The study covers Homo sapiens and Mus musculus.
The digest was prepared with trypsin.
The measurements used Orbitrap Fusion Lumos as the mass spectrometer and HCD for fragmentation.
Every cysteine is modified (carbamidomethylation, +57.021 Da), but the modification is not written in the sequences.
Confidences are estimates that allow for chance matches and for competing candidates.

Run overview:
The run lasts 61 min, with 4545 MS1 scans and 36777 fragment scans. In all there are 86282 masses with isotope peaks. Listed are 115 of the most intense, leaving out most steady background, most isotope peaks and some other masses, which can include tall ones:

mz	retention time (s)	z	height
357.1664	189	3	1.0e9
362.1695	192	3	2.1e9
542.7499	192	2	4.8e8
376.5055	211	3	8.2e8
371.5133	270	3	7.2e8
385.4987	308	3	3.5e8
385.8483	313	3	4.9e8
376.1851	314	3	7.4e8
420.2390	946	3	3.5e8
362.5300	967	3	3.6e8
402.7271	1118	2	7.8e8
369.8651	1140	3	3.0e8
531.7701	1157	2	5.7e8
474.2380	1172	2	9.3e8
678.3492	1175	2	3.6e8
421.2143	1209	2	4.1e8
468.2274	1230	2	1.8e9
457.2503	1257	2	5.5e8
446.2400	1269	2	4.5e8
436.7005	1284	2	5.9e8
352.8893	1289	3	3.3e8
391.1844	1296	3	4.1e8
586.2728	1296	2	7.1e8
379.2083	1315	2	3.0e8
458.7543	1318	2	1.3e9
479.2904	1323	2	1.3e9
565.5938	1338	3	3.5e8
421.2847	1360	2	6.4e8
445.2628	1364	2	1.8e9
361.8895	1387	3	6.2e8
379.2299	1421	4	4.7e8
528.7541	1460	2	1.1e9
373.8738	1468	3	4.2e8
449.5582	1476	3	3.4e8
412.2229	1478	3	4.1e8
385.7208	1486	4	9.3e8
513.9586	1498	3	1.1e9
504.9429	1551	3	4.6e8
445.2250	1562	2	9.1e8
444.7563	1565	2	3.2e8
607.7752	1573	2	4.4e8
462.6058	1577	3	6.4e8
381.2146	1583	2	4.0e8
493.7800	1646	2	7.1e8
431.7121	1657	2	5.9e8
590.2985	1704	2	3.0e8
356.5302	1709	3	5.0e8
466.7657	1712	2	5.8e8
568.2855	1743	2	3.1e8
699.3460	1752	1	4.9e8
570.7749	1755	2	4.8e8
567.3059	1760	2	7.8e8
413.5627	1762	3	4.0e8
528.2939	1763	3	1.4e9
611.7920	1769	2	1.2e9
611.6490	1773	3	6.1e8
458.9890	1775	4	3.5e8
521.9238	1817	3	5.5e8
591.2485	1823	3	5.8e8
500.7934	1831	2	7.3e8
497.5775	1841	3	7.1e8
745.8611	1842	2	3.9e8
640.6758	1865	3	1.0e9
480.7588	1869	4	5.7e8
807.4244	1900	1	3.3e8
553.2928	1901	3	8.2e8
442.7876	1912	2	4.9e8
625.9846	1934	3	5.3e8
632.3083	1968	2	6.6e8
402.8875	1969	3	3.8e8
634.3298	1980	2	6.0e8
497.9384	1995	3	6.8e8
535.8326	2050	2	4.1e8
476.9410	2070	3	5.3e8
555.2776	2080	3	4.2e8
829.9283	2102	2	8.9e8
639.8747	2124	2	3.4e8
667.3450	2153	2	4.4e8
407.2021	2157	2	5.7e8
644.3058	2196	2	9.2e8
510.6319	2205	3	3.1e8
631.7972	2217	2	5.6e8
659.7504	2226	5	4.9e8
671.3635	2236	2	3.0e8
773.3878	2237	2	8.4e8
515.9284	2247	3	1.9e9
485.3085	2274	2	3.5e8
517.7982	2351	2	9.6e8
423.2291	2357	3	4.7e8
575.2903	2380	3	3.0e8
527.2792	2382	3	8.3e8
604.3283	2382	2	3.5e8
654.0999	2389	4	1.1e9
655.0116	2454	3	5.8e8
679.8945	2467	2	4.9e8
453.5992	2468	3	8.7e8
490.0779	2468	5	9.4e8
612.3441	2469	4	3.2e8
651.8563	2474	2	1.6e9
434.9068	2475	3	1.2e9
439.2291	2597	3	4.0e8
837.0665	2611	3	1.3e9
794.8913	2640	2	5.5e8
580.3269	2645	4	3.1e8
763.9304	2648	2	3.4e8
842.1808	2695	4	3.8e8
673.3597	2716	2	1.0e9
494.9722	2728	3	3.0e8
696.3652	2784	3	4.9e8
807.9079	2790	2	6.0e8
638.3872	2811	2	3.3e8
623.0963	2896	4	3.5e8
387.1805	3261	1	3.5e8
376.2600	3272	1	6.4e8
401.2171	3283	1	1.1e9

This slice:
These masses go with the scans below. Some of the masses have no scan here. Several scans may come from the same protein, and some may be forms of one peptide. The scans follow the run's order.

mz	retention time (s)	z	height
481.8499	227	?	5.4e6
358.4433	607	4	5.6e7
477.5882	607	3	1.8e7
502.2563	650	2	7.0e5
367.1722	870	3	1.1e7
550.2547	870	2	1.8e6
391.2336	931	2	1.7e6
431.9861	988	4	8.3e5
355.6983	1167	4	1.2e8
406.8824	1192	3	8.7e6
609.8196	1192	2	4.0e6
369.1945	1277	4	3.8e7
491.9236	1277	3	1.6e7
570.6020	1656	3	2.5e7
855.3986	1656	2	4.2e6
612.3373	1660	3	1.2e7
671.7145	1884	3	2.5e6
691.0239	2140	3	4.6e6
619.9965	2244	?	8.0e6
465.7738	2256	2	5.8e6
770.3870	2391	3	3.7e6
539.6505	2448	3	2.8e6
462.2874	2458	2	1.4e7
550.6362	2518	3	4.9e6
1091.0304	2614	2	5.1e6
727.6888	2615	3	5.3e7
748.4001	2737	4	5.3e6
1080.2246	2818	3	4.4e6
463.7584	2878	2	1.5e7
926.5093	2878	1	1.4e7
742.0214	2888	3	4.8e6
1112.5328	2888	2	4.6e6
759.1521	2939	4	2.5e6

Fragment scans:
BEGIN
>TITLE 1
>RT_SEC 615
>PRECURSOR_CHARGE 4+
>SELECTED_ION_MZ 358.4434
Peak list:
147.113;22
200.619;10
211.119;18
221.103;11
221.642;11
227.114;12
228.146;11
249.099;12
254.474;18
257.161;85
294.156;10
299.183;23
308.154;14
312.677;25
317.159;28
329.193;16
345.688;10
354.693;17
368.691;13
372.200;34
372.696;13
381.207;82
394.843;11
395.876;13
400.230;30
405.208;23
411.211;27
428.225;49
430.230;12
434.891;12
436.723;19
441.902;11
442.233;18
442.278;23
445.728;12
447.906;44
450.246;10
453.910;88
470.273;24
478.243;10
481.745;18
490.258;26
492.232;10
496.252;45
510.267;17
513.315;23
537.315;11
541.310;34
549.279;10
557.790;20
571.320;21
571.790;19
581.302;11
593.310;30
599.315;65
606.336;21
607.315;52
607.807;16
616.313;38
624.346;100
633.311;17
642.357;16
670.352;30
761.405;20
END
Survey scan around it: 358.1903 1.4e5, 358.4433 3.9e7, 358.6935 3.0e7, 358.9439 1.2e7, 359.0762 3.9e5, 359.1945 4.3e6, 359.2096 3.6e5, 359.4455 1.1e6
Fragment ions: 147.113 (y(1)), 537.315 (y(4)), 624.346 (y(5)), 312.677 (y(5)++), 761.405 (y(6)), 254.474 (y(6)+++), 445.728 (y(7)++), 430.230 (y(10)+++), 453.910 (y(11)+++), 299.183 (b(3)), 428.225 (b(4)), 541.310 (b(5)), 670.352 (b(6)), 405.208 (b(10)+++), 606.336 (y(5)-H2O), 372.200 (y(6)-H2O++), 372.696 (y(6)-NH3++), 436.723 (y(7)-H2O++), 557.790 (y(9)-H2O++), 400.230 (a(4)), 513.315 (a(5)), 642.357 (a(6)), 228.146 (int. AR), 470.273 (int. AREL), 478.243 (int. SRYA)
Leading candidate: AARELEHSRYAK (prob. 98%)

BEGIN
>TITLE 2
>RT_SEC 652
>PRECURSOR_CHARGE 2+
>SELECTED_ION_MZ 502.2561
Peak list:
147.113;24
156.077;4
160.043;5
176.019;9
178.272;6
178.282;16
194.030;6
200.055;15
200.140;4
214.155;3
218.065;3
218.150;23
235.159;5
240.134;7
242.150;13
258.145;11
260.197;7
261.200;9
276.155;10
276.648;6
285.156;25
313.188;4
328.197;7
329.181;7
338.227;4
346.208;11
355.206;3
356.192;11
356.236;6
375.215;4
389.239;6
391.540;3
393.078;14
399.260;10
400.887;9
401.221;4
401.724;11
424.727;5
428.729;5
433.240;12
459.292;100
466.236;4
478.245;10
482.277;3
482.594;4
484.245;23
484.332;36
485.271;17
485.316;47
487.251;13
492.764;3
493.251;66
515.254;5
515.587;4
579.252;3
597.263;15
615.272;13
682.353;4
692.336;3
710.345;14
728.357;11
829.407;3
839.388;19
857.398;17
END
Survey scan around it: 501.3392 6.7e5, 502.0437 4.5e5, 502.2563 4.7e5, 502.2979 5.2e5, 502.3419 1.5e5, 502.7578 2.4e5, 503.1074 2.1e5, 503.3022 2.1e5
Fragment ions: nothing assigned
Leading candidate: none found

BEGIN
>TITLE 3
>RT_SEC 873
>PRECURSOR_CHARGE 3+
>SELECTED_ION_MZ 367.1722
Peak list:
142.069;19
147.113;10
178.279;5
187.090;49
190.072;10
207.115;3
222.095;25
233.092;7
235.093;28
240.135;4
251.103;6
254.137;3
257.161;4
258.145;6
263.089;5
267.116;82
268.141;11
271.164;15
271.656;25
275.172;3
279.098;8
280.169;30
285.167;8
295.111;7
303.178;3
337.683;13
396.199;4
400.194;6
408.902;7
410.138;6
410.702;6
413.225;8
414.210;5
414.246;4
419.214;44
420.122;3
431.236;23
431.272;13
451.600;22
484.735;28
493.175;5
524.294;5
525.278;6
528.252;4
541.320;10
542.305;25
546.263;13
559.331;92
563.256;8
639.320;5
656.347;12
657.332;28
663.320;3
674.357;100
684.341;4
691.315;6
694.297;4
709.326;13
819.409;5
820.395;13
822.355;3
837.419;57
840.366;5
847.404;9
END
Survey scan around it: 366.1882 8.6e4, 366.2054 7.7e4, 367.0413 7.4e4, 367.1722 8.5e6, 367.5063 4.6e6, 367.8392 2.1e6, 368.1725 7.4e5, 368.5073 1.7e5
Fragment ions: 147.113 (y(1)), 275.172 (y(2)), 431.272 (y(3)), 559.331 (y(4)), 280.169 (y(4)++), 674.357 (y(5)), 337.683 (y(5)++), 837.419 (y(6)), 419.214 (y(6)++), 484.735 (y(7)++), 263.089 (b(2)), 257.161 (y(2)-H2O), 258.145 (y(2)-NH3), 414.246 (y(3)-NH3), 541.320 (y(4)-H2O), 542.305 (y(4)-NH3), 271.656 (y(4)-NH3++), 656.347 (y(5)-H2O), 657.332 (y(5)-NH3), 819.409 (y(6)-H2O), 820.395 (y(6)-NH3), 410.702 (y(6)-NH3++), 235.093 (a(2)), 251.103 (int. YD-CO), 267.116 (int. MY-CO), 279.098 (int. YD), 285.167 (int. QR), 295.111 (int. MY), 400.194 (int. DQR), 410.138 (int. MYD), 413.225 (int. QRQ), 528.252 (int. DQRQ), 563.256 (int. YDQR)
Leading candidate: MMYDQRQK (prob. 99%)

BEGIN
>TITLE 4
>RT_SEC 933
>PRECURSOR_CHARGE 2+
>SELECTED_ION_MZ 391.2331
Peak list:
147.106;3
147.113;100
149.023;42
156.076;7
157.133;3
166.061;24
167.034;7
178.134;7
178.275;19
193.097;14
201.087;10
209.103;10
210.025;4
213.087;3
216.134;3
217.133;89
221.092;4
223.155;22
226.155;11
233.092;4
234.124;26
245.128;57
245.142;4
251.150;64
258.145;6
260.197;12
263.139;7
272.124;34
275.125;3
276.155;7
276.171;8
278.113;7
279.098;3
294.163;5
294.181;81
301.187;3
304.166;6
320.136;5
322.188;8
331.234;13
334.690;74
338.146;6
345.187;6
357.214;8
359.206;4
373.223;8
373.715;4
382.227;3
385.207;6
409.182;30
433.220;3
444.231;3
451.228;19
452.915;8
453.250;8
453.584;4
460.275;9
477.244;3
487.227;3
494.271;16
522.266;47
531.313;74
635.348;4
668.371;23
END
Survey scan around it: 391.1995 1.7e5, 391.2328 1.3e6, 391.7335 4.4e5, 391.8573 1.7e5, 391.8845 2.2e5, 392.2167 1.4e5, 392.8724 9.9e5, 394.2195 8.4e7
Fragment ions: 147.113 (y(1)), 260.197 (y(2)), 331.234 (y(3)), 460.275 (y(4)), 531.313 (y(5)), 668.371 (y(6)), 334.690 (y(6)++), 251.150 (b(2)), 322.188 (b(3)), 451.228 (b(4)), 522.266 (b(5)), 635.348 (b(6)), 433.220 (b(4)-H2O), 223.155 (a(2)), 494.271 (a(5)), 382.227 (precursor-H2O++), 201.087 (int. AE), 209.103 (int. HA), 272.124 (int. AEA), 320.136 (int. HAE-H2O), 338.146 (int. HAE), 385.207 (int. AEAI), 409.182 (int. HAEA)
Leading candidate: LHAEAIK (prob. 99%)

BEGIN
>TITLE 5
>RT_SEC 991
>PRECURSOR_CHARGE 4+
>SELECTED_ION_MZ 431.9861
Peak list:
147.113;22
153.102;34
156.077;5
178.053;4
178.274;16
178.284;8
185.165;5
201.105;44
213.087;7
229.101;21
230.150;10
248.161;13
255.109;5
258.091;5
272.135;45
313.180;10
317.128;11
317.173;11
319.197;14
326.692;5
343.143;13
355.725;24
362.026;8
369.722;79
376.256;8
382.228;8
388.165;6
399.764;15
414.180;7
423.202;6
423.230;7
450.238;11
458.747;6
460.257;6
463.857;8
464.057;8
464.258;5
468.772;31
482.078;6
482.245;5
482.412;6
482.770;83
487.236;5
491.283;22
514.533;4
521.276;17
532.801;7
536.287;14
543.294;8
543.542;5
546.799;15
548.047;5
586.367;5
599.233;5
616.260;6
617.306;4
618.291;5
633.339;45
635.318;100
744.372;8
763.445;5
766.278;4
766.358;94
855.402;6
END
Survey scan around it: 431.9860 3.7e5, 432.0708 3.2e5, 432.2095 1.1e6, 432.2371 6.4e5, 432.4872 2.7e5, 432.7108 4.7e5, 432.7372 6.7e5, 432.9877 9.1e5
Fragment ions: 147.113 (y(1)), 376.256 (y(3)), 536.287 (y(4)), 633.339 (y(5)), 317.173 (y(5)++), 313.180 (b(6)++), 369.722 (b(7)++), 482.770 (b(9)++), 546.799 (b(10)++), 744.372 (y(6)-NH3), 487.236 (int. PCTK)
Leading candidate: RPARGSLPEQPCTKK (prob. 98%)

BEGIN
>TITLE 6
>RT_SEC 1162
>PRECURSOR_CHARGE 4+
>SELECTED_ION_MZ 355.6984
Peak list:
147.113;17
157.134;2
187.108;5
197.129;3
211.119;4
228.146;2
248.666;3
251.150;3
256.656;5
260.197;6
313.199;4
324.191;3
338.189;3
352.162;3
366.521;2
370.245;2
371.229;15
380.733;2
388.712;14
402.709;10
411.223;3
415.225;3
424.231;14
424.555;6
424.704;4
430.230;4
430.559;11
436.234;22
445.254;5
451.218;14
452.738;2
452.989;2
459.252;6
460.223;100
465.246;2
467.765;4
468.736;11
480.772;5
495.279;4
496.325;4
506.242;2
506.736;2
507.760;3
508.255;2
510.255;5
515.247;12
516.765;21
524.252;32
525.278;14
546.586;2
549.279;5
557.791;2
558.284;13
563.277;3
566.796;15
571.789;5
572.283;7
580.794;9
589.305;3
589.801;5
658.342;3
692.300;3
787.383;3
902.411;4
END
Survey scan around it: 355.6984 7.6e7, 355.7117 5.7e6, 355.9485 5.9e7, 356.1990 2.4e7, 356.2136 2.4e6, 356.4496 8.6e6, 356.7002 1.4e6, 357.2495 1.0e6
Fragment ions: 147.113 (y(1)), 260.197 (y(2)), 436.234 (y(10)+++), 313.199 (b(5)++), 459.252 (b(7)++), 516.765 (b(8)++), 580.794 (b(9)++), 370.245 (y(3)-H2O), 371.229 (y(3)-NH3), 507.760 (b(8)-H2O++), 508.255 (b(8)-NH3++), 571.789 (b(9)-H2O++), 572.283 (b(9)-NH3++), 157.134 (a(2))
Leading candidate: LARQRYEDQLK (prob. 99%)

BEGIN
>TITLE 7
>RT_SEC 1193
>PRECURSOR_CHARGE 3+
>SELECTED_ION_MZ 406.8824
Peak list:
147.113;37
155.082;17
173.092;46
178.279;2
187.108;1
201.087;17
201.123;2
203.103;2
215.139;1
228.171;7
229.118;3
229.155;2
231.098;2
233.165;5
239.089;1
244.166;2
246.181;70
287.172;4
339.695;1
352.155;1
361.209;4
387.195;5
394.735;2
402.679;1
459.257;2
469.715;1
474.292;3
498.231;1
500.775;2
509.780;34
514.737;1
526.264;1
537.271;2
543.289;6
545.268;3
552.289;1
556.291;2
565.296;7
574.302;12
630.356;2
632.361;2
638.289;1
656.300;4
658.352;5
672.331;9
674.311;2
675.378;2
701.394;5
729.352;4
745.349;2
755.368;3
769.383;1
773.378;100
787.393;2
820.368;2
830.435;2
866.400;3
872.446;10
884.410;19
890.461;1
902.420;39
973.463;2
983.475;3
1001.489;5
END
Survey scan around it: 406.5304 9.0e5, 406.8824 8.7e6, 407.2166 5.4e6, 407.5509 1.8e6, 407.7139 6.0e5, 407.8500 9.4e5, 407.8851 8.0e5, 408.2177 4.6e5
Fragment ions: 147.113 (y(1)), 246.181 (y(2)), 361.209 (y(3)), 474.292 (y(4)), 632.361 (y(6)), 394.735 (y(7)++), 459.257 (y(8)++), 509.780 (y(9)++), 574.302 (y(10)++), 201.087 (b(2)), 674.311 (b(6)), 745.349 (b(7)), 973.463 (b(9)), 228.171 (y(2)-H2O), 229.155 (y(2)-NH3), 500.775 (y(9)-H2O++), 565.296 (y(10)-H2O++), 656.300 (b(6)-H2O), 173.092 (a(2)), 201.123 (int. LD-CO), 203.103 (int. ET-CO), 229.118 (int. LD), 231.098 (int. ET)
Leading candidate: AETERSALDVK (prob. 99%)

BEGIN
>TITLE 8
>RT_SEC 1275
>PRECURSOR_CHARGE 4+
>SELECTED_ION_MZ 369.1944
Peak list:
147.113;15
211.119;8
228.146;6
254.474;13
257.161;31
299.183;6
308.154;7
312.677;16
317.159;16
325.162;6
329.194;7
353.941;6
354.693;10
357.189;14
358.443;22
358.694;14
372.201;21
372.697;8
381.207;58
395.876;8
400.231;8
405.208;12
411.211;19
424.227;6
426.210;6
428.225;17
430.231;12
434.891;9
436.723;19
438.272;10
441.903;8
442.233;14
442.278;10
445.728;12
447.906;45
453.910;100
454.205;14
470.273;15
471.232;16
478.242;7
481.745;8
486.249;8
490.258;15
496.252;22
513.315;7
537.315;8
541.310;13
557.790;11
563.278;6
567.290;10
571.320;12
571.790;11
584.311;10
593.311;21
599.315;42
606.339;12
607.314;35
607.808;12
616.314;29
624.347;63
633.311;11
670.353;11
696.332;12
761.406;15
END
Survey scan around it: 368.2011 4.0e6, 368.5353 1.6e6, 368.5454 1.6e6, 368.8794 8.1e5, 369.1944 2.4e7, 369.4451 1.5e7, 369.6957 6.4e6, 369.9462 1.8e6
Relative to scan 1, this peptide measures about 43.00 Da heavier. The peaks in common include scan 1's y(4), y(5), y(5)++, y(6), y(6)+++, y(7)++, y(10)+++ and y(11)+++. Shifted by that mass: that scan's b(4) to 471.232, b(5) to 584.311.
Fragment ions: 147.113 (y(1)), 537.315 (y(4)), 624.347 (y(5)), 312.677 (y(5)++), 761.406 (y(6)), 254.474 (y(6)+++), 445.728 (y(7)++), 430.231 (y(10)+++), 453.910 (y(11)+++), 471.232 (b(4)), 584.311 (b(5)), 606.339 (y(5)-H2O), 372.201 (y(6)-H2O++), 372.697 (y(6)-NH3++), 436.723 (y(7)-H2O++), 557.790 (y(9)-H2O++), 325.162 (b(3)-NH3), 454.205 (b(4)-NH3), 567.290 (b(5)-NH3), 696.332 (b(6)-NH3), 228.146 (int. AR), 357.189 (int. ARE), 470.273 (int. AREL), 478.242 (int. SRYA)
Leading candidate: [+43.0058]-AARELEHSRYAK (prob. 85%); something else (prob. 15%)

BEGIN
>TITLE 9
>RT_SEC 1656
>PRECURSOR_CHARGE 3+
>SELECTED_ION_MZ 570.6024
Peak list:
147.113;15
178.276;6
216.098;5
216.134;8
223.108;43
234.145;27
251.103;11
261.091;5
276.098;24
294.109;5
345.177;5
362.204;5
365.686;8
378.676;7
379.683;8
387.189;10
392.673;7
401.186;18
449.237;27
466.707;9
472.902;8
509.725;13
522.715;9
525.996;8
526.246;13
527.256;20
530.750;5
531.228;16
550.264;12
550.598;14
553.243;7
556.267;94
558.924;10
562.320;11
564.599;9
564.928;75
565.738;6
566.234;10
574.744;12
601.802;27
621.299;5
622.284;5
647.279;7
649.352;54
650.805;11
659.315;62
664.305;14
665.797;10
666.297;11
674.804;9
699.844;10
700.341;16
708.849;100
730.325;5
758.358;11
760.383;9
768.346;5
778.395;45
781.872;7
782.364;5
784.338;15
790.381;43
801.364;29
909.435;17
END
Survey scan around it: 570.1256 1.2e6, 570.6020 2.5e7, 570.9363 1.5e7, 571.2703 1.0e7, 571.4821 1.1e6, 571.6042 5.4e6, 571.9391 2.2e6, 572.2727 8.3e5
Fragment ions: 147.113 (y(1)), 234.145 (y(2)), 362.204 (y(3)), 449.237 (y(4)), 562.320 (y(5)), 649.352 (y(6)), 778.395 (y(7)), 909.435 (y(8)), 601.802 (y(10)++), 659.315 (y(11)++), 708.849 (y(12)++), 472.902 (y(12)+++), 790.381 (y(13)++), 527.256 (y(13)+++), 294.109 (b(2)), 664.305 (b(5)), 801.364 (b(6)), 401.186 (b(6)++), 466.707 (b(7)++), 531.228 (b(8)++), 574.744 (b(9)++), 674.804 (b(11)++), 216.134 (y(2)-H2O), 345.177 (y(3)-NH3), 760.383 (y(7)-H2O), 650.805 (y(11)-NH3++), 699.844 (y(12)-H2O++), 700.341 (y(12)-NH3++), 781.872 (y(13)-NH3++), 276.098 (b(2)-H2O), 647.279 (b(5)-NH3), 784.338 (b(6)-NH3), 392.673 (b(6)-NH3++), 522.715 (b(8)-NH3++), 565.738 (b(9)-H2O++), 566.234 (b(9)-NH3++), 622.284 (b(10)-H2O++), 665.797 (b(11)-H2O++), 730.325 (b(12)-NH3++), 564.599 (precursor-H2O+++), 564.928 (precursor-NH3+++), 216.098 (int. SQ), 261.091 (int. ME), 666.297 (b(11)-H2O++ isotope)
Leading candidate: [+43.0058]-SYVDRHMESLSQSK (prob. 90%)

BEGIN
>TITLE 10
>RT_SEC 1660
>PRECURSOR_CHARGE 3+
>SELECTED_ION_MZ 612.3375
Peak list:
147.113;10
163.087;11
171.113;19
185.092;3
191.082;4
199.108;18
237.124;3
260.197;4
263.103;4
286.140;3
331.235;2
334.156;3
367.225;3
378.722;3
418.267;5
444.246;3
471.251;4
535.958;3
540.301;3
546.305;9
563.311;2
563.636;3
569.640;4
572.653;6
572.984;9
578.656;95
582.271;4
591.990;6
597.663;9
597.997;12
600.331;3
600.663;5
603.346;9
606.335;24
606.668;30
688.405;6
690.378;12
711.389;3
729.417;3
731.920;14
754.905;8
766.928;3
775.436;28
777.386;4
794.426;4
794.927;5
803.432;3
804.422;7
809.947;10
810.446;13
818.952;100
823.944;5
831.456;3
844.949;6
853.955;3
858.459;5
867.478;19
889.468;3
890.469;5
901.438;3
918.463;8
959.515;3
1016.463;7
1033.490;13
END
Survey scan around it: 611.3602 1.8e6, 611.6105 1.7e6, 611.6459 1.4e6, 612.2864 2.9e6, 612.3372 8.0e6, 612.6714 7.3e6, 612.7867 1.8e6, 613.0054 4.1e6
Fragment ions: 147.113 (y(1)), 688.405 (y(12)++), 731.920 (y(13)++), 775.436 (y(14)++), 818.952 (y(15)++), 546.305 (y(15)+++), 867.478 (y(16)++), 578.656 (y(16)+++), 199.108 (b(2)), 286.140 (b(3)), 794.426 (b(15)++), 844.949 (b(16)++), 766.928 (y(14)-NH3++), 809.947 (y(15)-H2O++), 810.446 (y(15)-NH3++), 171.113 (a(2)), 606.335 (precursor-H2O+++), 185.092 (int. PS), 606.668 (precursor-H2O+++ isotope), 794.927 (b(15)++ isotope)
Leading candidate: TPSSSSLSQRVRSTLTK (prob. 90%)

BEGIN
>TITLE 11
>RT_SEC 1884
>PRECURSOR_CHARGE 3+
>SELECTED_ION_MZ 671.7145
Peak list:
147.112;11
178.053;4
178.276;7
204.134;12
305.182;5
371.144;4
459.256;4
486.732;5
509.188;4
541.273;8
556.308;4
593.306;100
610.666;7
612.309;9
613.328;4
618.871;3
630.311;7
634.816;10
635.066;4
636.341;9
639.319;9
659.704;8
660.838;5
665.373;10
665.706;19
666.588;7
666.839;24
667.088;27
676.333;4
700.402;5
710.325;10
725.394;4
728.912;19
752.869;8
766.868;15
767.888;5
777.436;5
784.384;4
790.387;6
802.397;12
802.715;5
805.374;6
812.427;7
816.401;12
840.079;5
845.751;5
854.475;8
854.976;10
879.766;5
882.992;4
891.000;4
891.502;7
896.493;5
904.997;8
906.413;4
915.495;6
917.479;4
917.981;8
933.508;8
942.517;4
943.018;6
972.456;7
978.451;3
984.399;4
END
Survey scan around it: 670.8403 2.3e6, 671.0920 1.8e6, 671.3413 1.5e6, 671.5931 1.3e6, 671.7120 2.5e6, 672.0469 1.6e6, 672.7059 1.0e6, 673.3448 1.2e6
Fragment ions: 147.112 (y(1)), 204.134 (y(2)), 305.182 (y(3)), 459.256 (y(5)), 556.308 (y(6)), 613.328 (y(7)), 618.871 (b(10)++), 700.402 (b(11)++), 728.912 (b(12)++), 777.436 (b(13)++), 854.475 (b(15)++), 904.997 (b(16)++), 933.508 (b(17)++), 665.373 (precursor-H2O+++), 665.706 (precursor-NH3+++), 854.976 (b(15)++ isotope)
Leading candidate: NRGLYRHILLYGPPGTGK as its M+1 isotope (prob. 70%); something else (prob. 30%)

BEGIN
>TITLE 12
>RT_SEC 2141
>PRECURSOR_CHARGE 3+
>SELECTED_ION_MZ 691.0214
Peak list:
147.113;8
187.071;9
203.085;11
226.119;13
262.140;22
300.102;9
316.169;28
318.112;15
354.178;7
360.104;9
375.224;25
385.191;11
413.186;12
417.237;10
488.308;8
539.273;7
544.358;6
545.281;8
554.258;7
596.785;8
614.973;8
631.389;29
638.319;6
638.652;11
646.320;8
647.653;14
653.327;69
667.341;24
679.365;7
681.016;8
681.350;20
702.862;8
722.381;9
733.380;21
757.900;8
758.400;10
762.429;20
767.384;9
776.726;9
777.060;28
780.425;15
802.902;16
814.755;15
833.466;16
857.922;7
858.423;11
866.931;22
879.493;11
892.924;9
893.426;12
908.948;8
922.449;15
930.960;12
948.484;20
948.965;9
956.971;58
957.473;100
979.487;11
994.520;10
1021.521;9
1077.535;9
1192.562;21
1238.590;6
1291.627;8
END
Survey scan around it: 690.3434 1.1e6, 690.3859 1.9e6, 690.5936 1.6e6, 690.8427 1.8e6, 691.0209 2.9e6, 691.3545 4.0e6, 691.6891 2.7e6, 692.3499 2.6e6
Fragment ions: 147.113 (y(1)), 544.358 (y(4)), 631.389 (y(5)), 762.429 (y(6)), 833.466 (y(7)), 417.237 (y(7)++), 948.484 (y(8)), 1077.535 (y(9)), 539.273 (y(9)++), 1192.562 (y(10)), 596.785 (y(10)++), 1291.627 (y(11)), 646.320 (y(11)++), 702.862 (y(12)++), 767.384 (y(13)++), 802.902 (y(14)++), 866.931 (y(15)++), 930.960 (y(16)++), 979.487 (y(17)++), 653.327 (y(17)+++), 667.341 (b(6)), 780.425 (b(7)), 879.493 (b(8)), 994.520 (b(9)), 1238.590 (b(11)), 857.922 (y(15)-H2O++), 858.423 (y(15)-NH3++), 922.449 (y(16)-NH3++), 318.112 (int. DAM), 354.178 (int. PQQ), 360.104 (int. DED), 554.258 (int. PQQAE)
Leading candidate: IPQQAELVDEDAMSQIRK (prob. 99%)

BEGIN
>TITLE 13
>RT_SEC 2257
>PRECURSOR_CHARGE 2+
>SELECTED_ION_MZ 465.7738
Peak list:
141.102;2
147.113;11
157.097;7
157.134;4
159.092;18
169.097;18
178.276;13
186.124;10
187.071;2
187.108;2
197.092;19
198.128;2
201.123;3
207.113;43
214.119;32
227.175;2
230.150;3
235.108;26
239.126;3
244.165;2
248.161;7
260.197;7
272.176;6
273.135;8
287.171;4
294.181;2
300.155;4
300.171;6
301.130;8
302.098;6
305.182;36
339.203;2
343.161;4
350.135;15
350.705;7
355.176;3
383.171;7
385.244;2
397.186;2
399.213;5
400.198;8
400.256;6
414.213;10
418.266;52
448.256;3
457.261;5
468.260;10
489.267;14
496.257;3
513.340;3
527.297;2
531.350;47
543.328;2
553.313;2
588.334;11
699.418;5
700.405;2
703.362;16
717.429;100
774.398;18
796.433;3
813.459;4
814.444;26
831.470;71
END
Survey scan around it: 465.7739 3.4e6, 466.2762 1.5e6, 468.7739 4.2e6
Fragment ions: 147.113 (y(1)), 248.161 (y(2)), 305.182 (y(3)), 418.266 (y(4)), 531.350 (y(5)), 717.429 (y(6)), 831.470 (y(7)), 214.119 (b(2)), 400.198 (b(3)), 230.150 (y(2)-H2O), 287.171 (y(3)-H2O), 400.256 (y(4)-H2O), 201.123 (y(4)-NH3++), 513.340 (y(5)-H2O), 699.418 (y(6)-H2O), 700.405 (y(6)-NH3), 350.705 (y(6)-NH3++), 813.459 (y(7)-H2O), 814.444 (y(7)-NH3), 197.092 (b(2)-NH3), 383.171 (b(3)-NH3), 496.257 (b(4)-NH3), 186.124 (a(2)), 457.261 (precursor-NH3++), 227.175 (int. LL), 272.176 (int. WL-CO), 273.135 (int. NW-CO), 300.171 (int. WL), 301.130 (int. NW), 385.244 (int. LLGT), 414.213 (int. NWL), 527.297 (int. NWLL), 159.092 (immonium W)
Leading candidate: VNWLLGTK (prob. 99%)

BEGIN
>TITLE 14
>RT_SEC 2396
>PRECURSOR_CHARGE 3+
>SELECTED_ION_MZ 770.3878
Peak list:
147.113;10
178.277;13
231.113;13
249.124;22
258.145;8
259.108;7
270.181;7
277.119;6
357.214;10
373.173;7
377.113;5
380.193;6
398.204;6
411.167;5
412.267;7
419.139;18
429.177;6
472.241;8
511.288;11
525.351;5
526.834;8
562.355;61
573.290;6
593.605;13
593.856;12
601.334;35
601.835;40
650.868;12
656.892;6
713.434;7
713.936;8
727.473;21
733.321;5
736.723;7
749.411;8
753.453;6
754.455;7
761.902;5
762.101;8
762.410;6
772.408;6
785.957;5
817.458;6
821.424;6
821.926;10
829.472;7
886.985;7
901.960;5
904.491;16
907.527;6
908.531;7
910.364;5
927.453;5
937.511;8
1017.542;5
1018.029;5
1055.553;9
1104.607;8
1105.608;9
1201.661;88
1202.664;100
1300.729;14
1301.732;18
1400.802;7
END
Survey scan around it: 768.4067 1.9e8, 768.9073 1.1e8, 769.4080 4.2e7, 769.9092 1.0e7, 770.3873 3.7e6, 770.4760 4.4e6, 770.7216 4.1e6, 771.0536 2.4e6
Fragment ions: 147.113 (y(1)), 412.267 (y(3)), 525.351 (y(4)), 817.458 (y(6)), 904.491 (y(7)), 1104.607 (y(9)), 1201.661 (y(10)), 601.334 (y(10)++), 1300.729 (y(11)), 650.868 (y(11)++), 277.119 (b(2)), 910.364 (b(8)), 259.108 (b(2)-H2O), 419.139 (b(3)-H2O), 249.124 (a(2)), 258.145 (int. SGL), 270.181 (int. GLV), 357.214 (int. SGLV), 373.173 (int. DSGL), 377.113 (int. CTD), 380.193 (int. ELH), 601.835 (y(10)++ isotope), 1105.608 (y(9) isotope), 1202.664 (y(10) isotope), 1301.732 (y(11) isotope)
Leading candidate: EFCTDSGLVVPSISYELHKK (prob. 99%)

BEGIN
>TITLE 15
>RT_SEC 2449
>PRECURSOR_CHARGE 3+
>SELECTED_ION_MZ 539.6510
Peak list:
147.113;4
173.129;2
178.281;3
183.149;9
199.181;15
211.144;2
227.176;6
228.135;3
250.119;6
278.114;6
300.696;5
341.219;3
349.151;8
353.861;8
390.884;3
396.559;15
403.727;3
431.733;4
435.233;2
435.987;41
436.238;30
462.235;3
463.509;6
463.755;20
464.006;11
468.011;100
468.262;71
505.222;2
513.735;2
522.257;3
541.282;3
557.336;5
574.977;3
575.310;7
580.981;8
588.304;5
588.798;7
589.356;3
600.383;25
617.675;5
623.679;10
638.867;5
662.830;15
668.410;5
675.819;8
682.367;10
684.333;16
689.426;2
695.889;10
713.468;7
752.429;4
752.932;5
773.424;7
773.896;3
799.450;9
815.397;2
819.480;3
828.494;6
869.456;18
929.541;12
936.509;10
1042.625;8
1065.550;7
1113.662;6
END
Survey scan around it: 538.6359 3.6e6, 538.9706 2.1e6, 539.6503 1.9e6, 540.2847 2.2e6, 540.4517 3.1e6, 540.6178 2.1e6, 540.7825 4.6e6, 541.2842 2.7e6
Fragment ions: 147.113 (y(1)), 600.383 (y(5)), 300.696 (y(5)++), 713.468 (y(6)), 828.494 (y(7)), 929.541 (y(8)), 1042.625 (y(9)), 1113.662 (y(10)), 557.336 (y(10)++), 638.867 (y(11)++), 695.889 (y(12)++), 752.429 (y(13)++), 227.176 (b(2)), 341.219 (b(3)), 199.181 (a(2)), 752.932 (y(13)++ isotope)
Leading candidate: ILNYALTDIPSLRK (prob. 99%)

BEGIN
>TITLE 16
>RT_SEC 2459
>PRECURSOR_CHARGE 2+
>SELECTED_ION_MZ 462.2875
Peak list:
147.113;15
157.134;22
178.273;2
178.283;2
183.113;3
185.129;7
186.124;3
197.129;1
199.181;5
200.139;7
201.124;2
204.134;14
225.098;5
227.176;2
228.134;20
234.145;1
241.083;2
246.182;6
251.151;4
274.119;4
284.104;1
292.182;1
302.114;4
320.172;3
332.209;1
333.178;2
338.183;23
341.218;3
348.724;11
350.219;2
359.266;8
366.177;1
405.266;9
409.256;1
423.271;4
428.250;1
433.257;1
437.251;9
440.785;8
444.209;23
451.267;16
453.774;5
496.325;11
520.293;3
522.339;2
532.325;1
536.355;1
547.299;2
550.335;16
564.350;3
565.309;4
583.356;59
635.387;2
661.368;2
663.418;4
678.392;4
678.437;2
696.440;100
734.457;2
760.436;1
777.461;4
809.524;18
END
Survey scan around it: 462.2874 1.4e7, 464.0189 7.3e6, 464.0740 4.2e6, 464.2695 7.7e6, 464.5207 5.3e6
Fragment ions: 147.113 (y(1)), 246.182 (y(2)), 359.266 (y(3)), 496.325 (y(4)), 200.139 (b(2)), 428.250 (b(4)), 565.309 (b(5)), 678.392 (b(6)), 777.461 (b(7)), 183.113 (b(2)-NH3), 547.299 (b(5)-H2O), 661.368 (b(6)-NH3), 760.436 (b(7)-NH3), 453.774 (precursor-NH3++)
Leading candidate: AKDLHLVK (prob. 90%)

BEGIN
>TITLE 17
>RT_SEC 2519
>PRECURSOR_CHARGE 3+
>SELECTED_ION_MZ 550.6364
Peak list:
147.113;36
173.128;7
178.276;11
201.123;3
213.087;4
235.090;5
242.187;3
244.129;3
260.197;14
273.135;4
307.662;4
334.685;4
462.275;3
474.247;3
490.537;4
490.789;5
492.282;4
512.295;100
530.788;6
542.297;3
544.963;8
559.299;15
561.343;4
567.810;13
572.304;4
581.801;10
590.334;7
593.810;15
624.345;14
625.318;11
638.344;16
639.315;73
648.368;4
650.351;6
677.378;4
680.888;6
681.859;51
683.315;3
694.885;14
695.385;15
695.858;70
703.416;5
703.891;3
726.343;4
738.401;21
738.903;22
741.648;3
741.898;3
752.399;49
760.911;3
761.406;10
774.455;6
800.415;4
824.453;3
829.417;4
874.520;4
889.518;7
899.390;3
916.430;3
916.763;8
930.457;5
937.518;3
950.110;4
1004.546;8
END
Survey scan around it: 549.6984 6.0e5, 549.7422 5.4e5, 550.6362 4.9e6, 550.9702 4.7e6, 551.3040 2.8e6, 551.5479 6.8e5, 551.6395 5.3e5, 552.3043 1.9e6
Fragment ions: 147.113 (y(1)), 260.197 (y(2)), 590.334 (y(5)), 703.416 (y(6)), 774.455 (y(7)), 937.518 (y(8)), 512.295 (y(12)+++), 307.662 (b(4)++), 474.247 (b(7)++), 530.788 (b(8)++), 559.299 (b(9)++), 639.315 (b(10)++), 695.858 (b(11)++), 752.399 (b(12)++), 242.187 (y(2)-H2O), 930.457 (b(7)-NH3), 544.963 (precursor-NH3+++)
Leading candidate: DWRRVYAIGCLLK (prob. 99%)

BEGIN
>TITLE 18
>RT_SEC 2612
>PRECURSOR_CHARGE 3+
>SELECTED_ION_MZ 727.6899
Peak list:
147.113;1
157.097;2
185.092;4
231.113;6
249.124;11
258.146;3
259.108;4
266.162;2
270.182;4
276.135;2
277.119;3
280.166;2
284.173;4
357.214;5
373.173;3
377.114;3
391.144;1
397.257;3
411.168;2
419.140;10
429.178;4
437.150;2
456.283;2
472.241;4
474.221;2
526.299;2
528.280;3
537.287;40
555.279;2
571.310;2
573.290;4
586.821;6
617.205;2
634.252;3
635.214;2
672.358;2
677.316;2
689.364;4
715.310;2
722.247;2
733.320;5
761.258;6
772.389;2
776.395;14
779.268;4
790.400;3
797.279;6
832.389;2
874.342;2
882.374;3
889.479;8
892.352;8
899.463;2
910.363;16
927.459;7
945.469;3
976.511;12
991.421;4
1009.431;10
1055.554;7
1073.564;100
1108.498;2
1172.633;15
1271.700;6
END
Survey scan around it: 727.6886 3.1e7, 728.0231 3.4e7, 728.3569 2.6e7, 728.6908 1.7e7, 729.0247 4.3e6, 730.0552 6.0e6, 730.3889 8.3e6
Relative to scan 14, this peptide measures about 128.09 Da lighter. Recurring here: that scan's b(2), b(8) and y(1). Moved by the same mass: scan 14's y(3) to 284.173 (y(2) here), y(4) to 397.257 (y(3) here), y(6) to 689.364 (y(5) here), y(7) to 776.395 (y(6) here), y(9) to 976.511 (y(8) here).
Fragment ions: 147.113 (y(1)), 284.173 (y(2)), 397.257 (y(3)), 526.299 (y(4)), 689.364 (y(5)), 776.395 (y(6)), 889.479 (y(7)), 976.511 (y(8)), 1073.564 (y(9)), 537.287 (y(9)++), 1172.633 (y(10)), 586.821 (y(10)++), 1271.700 (y(11)), 277.119 (b(2)), 437.150 (b(3)), 797.279 (b(7)), 910.363 (b(8)), 1009.431 (b(9)), 1108.498 (b(10)), 266.162 (y(2)-H2O), 1055.554 (y(9)-H2O), 528.280 (y(9)-H2O++), 259.108 (b(2)-H2O), 419.140 (b(3)-H2O), 635.214 (b(5)-H2O), 722.247 (b(6)-H2O), 779.268 (b(7)-H2O), 892.352 (b(8)-H2O), 991.421 (b(9)-H2O), 249.124 (a(2)), 882.374 (a(8)), 157.097 (int. PS-CO), 185.092 (int. PS), 258.146 (int. SGL), 270.182 (int. GLV), 357.214 (int. SGLV), 373.173 (int. DSGL), 377.114 (int. CTD), 677.316 (int. PSISYE)
Leading candidate: EFCTDSGLVVPSISYELHK (prob. 99%)

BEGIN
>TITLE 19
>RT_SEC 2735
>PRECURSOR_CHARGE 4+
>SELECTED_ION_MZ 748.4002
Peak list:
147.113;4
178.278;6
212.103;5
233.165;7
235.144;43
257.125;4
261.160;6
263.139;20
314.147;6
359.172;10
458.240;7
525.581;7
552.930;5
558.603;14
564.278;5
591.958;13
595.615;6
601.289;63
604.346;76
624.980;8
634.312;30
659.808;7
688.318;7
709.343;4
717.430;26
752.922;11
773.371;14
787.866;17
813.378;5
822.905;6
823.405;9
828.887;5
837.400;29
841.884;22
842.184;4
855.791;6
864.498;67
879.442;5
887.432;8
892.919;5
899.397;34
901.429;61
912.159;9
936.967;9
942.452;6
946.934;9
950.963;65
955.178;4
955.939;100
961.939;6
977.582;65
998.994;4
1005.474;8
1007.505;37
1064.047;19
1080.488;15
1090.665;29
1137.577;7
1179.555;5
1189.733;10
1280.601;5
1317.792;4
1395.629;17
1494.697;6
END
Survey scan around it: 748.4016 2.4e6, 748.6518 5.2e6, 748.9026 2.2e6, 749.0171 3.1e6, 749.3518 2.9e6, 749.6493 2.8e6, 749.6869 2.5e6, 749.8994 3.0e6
Fragment ions: 147.113 (y(1)), 604.346 (y(5)), 717.430 (y(6)), 864.498 (y(7)), 977.582 (y(8)), 1090.665 (y(9)), 1189.733 (y(10)), 1317.792 (y(11)), 912.159 (y(24)+++), 257.125 (b(3)), 314.147 (b(4)), 787.866 (b(15)++), 525.581 (b(15)+++), 837.400 (b(16)++), 558.603 (b(16)+++), 901.429 (b(17)++), 601.289 (b(17)+++), 950.963 (b(18)++), 634.312 (b(18)+++), 1007.505 (b(19)++), 1064.047 (b(20)++), 828.887 (b(16)-NH3++), 892.919 (b(17)-NH3++), 942.452 (b(18)-NH3++), 998.994 (b(19)-NH3++), 212.103 (int. PN), 233.165 (int. LF-CO), 261.160 (int. LF), 359.172 (int. PNF), 458.240 (int. PNFV)
Leading candidate: GAQGISCGRHLANHDVQVILFLPNFVK (prob. 99%)

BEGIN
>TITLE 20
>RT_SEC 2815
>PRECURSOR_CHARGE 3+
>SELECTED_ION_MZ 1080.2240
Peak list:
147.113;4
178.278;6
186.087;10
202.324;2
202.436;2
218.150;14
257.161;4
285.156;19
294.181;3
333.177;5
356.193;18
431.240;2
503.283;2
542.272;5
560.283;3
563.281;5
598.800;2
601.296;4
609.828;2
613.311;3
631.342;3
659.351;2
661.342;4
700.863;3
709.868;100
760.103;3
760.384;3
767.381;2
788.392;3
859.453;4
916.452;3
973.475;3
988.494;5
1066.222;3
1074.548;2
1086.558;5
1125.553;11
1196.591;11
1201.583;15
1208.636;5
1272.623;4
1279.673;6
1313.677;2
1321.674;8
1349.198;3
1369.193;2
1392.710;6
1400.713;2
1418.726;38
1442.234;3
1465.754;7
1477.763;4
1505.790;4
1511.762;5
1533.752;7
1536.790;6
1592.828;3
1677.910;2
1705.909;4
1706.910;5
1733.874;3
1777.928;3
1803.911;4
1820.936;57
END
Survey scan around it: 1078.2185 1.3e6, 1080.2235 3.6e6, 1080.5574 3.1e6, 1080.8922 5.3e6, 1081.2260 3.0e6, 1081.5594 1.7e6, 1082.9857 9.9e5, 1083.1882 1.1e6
Fragment ions: 147.113 (y(1)), 218.150 (y(2)), 333.177 (y(3)), 503.283 (y(5)), 631.342 (y(6)), 760.384 (y(7)), 859.453 (y(8)), 988.494 (y(9)), 1321.674 (y(12)), 661.342 (y(12)++), 1418.726 (y(13)), 709.868 (y(13)++), 1533.752 (y(14)), 767.381 (y(14)++), 1733.874 (y(16)), 1313.677 (y(24)++), 1349.198 (y(25)++), 1442.234 (y(26)++), 1477.763 (y(27)++), 186.087 (b(2)), 285.156 (b(3)), 356.193 (b(4)), 542.272 (b(5)), 613.311 (b(6)), 1125.553 (b(10)), 563.281 (b(10)++), 1196.591 (b(11)), 598.800 (b(11)++), 1392.710 (b(13)), 1505.790 (b(14)), 1592.828 (b(15)), 1705.909 (b(16)), 1820.936 (b(17)), 1400.713 (y(13)-H2O), 700.863 (y(13)-H2O++), 1803.911 (b(17)-NH3), 257.161 (a(3)), 1677.910 (a(16)), 1074.548 (precursor-NH3+++), 294.181 (int. PPV), 431.240 (int. PPVH), 560.283 (int. PPVHE), 659.351 (int. PPVHEV), 1706.910 (b(16) isotope)
Leading candidate: [+43.0058]-AAVAWANQNRAPVLSIDPPVHEVEQGIDAK (prob. 80%); something else (prob. 20%)

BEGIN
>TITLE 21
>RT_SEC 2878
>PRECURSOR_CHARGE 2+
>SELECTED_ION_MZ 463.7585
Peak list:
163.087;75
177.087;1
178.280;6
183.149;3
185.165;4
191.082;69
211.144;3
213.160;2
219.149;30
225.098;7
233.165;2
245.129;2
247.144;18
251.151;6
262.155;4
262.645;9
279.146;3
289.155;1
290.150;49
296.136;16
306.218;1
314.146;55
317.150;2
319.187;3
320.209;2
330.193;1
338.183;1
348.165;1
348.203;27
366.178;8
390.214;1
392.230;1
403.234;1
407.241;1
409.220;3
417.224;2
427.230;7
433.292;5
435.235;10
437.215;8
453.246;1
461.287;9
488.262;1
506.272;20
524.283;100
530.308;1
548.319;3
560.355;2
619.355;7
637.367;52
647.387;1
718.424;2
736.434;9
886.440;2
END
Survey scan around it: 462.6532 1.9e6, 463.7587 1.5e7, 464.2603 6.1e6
Fragment ions: 177.087 (y(2)), 314.146 (y(3)), 427.230 (y(4)), 524.283 (y(5)), 262.645 (y(5)++), 637.367 (y(6)), 319.187 (y(6)++), 736.434 (y(7)), 191.082 (b(1)), 290.150 (b(2)), 403.234 (b(3)), 296.136 (y(3)-H2O), 409.220 (y(4)-H2O), 506.272 (y(5)-H2O), 619.355 (y(6)-H2O), 718.424 (y(7)-H2O), 163.087 (a(1)), 262.155 (a(2)), 183.149 (int. IP-CO), 185.165 (int. VI-CO), 211.144 (int. IP), 213.160 (int. VI), 225.098 (int. HS), 251.151 (int. LH), 338.183 (int. LHS), 348.203 (int. PLH), 435.235 (int. PLHS), 461.287 (int. IPLH)
Leading candidate: [+43.0058]-FVIPLHSA (prob. 90%)

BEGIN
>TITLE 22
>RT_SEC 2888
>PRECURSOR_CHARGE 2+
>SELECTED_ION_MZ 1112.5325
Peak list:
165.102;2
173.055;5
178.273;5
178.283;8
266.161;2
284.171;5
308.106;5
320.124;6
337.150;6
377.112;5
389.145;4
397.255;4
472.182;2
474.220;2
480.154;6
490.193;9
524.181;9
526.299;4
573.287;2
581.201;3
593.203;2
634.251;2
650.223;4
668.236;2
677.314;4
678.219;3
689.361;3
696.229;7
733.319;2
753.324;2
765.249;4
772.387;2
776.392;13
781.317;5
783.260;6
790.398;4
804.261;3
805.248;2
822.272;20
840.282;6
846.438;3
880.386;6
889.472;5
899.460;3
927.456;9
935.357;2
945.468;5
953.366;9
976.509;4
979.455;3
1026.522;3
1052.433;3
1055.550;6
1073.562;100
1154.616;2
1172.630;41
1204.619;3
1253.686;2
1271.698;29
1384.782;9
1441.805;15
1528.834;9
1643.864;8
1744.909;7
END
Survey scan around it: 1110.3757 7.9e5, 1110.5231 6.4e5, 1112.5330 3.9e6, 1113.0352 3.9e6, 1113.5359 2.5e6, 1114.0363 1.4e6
Compared with scan 18, the neutral mass is about 43.00 Da heavier. Shared peaks include that scan's y(4), y(5), y(6), y(7), y(8), y(9), y(10) and y(11). Moved by the same mass: that scan's b(2) to 320.124, b(3) to 480.154, b(7) to 840.282, b(8) to 953.366, b(9) to 1052.433.
Fragment ions: 284.171 (y(2)), 397.255 (y(3)), 526.299 (y(4)), 689.361 (y(5)), 776.392 (y(6)), 889.472 (y(7)), 976.509 (y(8)), 1073.562 (y(9)), 1172.630 (y(10)), 1271.698 (y(11)), 1384.782 (y(12)), 1441.805 (y(13)), 1528.834 (y(14)), 1643.864 (y(15)), 1744.909 (y(16)), 173.055 (b(1)), 320.124 (b(2)), 480.154 (b(3)), 581.201 (b(4)), 696.229 (b(5)), 783.260 (b(6)), 840.282 (b(7)), 953.366 (b(8)), 1052.433 (b(9)), 266.161 (y(2)-H2O), 1055.550 (y(9)-H2O), 1154.616 (y(10)-H2O), 1253.686 (y(11)-H2O), 678.219 (b(5)-H2O), 765.249 (b(6)-H2O), 822.272 (b(7)-H2O), 935.357 (b(8)-H2O), 668.236 (a(5)), 308.106 (int. FC), 377.112 (int. CTD), 524.181 (int. FCTD), 677.314 (int. PSISYE)
Leading candidate: [+43.0058]-EFCTDSGLVVPSISYELHK (prob. 90%)

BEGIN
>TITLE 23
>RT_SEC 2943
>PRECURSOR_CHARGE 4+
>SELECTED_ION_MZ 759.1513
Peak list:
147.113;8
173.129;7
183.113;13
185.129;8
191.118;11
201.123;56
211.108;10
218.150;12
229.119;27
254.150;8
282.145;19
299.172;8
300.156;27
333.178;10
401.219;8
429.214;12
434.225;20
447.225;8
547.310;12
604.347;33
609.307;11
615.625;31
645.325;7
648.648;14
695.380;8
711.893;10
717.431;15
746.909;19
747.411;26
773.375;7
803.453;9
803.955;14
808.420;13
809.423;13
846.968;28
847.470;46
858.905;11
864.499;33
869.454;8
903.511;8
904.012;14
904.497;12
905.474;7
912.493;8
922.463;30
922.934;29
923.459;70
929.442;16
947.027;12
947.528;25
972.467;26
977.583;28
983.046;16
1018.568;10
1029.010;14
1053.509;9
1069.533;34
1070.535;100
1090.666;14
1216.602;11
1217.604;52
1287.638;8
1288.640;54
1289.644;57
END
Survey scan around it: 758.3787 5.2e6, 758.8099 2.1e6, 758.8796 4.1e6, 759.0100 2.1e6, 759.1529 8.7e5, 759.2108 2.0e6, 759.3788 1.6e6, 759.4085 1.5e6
Fragment ions: nothing assigned
Leading candidate: not identified

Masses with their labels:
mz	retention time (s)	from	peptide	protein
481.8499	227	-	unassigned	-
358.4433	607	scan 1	AARELEHSRYAK	ATAD3B (or a close relative)
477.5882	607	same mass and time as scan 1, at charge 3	AARELEHSRYAK	ATAD3B (or a close relative)
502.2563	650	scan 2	unassigned	-
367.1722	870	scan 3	MMYDQRQK	NUDC
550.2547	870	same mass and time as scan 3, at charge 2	MMYDQRQK	NUDC
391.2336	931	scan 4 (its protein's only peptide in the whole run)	LHAEAIK	MRPL40 (rests on one peptide)
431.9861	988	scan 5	RPARGSLPEQPCTKK	KDM8
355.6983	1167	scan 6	LARQRYEDQLK	ATAD3B (or a close relative)
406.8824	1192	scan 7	AETERSALDVK	RACGAP1
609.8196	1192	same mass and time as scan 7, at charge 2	AETERSALDVK	RACGAP1
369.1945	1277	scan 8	[+43.0058]-AARELEHSRYAK	ATAD3B (or a close relative)
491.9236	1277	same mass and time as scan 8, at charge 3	[+43.0058]-AARELEHSRYAK	ATAD3B (or a close relative)
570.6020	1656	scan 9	[+43.0058]-SYVDRHMESLSQSK	EDC3
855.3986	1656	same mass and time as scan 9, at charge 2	[+43.0058]-SYVDRHMESLSQSK	EDC3
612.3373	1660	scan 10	TPSSSSLSQRVRSTLTK	RACGAP1
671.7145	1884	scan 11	NRGLYRHILLYGPPGTGK as its M+1 isotope (uncertain)	ATAD3B (or a close relative), if the peptide is right
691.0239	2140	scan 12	IPQQAELVDEDAMSQIRK	KATNB1
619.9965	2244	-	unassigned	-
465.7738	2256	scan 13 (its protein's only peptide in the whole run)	VNWLLGTK	WDR53 (rests on one peptide)
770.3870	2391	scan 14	EFCTDSGLVVPSISYELHKK	EDC3
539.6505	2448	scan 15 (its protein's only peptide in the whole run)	ILNYALTDIPSLRK	CYB5R4 (rests on one peptide)
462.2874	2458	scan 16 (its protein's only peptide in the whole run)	AKDLHLVK	Rab3gap2 (rests on one peptide)
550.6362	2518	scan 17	DWRRVYAIGCLLK	KDM8
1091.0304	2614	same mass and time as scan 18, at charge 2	EFCTDSGLVVPSISYELHK	EDC3
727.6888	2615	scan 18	EFCTDSGLVVPSISYELHK	EDC3
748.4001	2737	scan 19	GAQGISCGRHLANHDVQVILFLPNFVK	EDC3
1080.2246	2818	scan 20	[+43.0058]-AAVAWANQNRAPVLSIDPPVHEVEQGIDAK (uncertain)	EDC3, if the peptide is right
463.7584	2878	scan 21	[+43.0058]-FVIPLHSA	EDC3
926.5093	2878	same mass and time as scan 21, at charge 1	[+43.0058]-FVIPLHSA	EDC3
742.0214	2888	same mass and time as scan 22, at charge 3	[+43.0058]-EFCTDSGLVVPSISYELHK	EDC3
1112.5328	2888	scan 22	[+43.0058]-EFCTDSGLVVPSISYELHK	EDC3
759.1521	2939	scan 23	unassigned	-

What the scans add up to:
- Scans 1, 6 and 8: 2 peptides of ATPase family AAA domain-containing protein 3B (ATAD3B, Q5T9A4). These scans cover residues 61-72 and 136-146 of its 648 residues. Each could also come from a close relative. Scan 11 may belong here too.
- Scans 5 and 17: 2 peptides of Bifunctional peptidase and arginyl-hydroxylase JMJD5 (KDM8, Q8N371). These scans cover residues 90-102 and 153-167 of its 416 residues.
- Scans 7 and 10: 2 peptides of Rac GTPase-activating protein 1 (RACGAP1, Q9H0H5). These scans cover residues 61-71 and 588-604 of its 632 residues.
- Scans 9, 14, 18, 19, 21 and 22: 5 peptides of Enhancer of mRNA-decapping protein 3 (EDC3, Q96F86). These scans cover residues 140-153, 270-289, 347-373 and 501-508 of its 508 residues. Scan 20 may belong here too.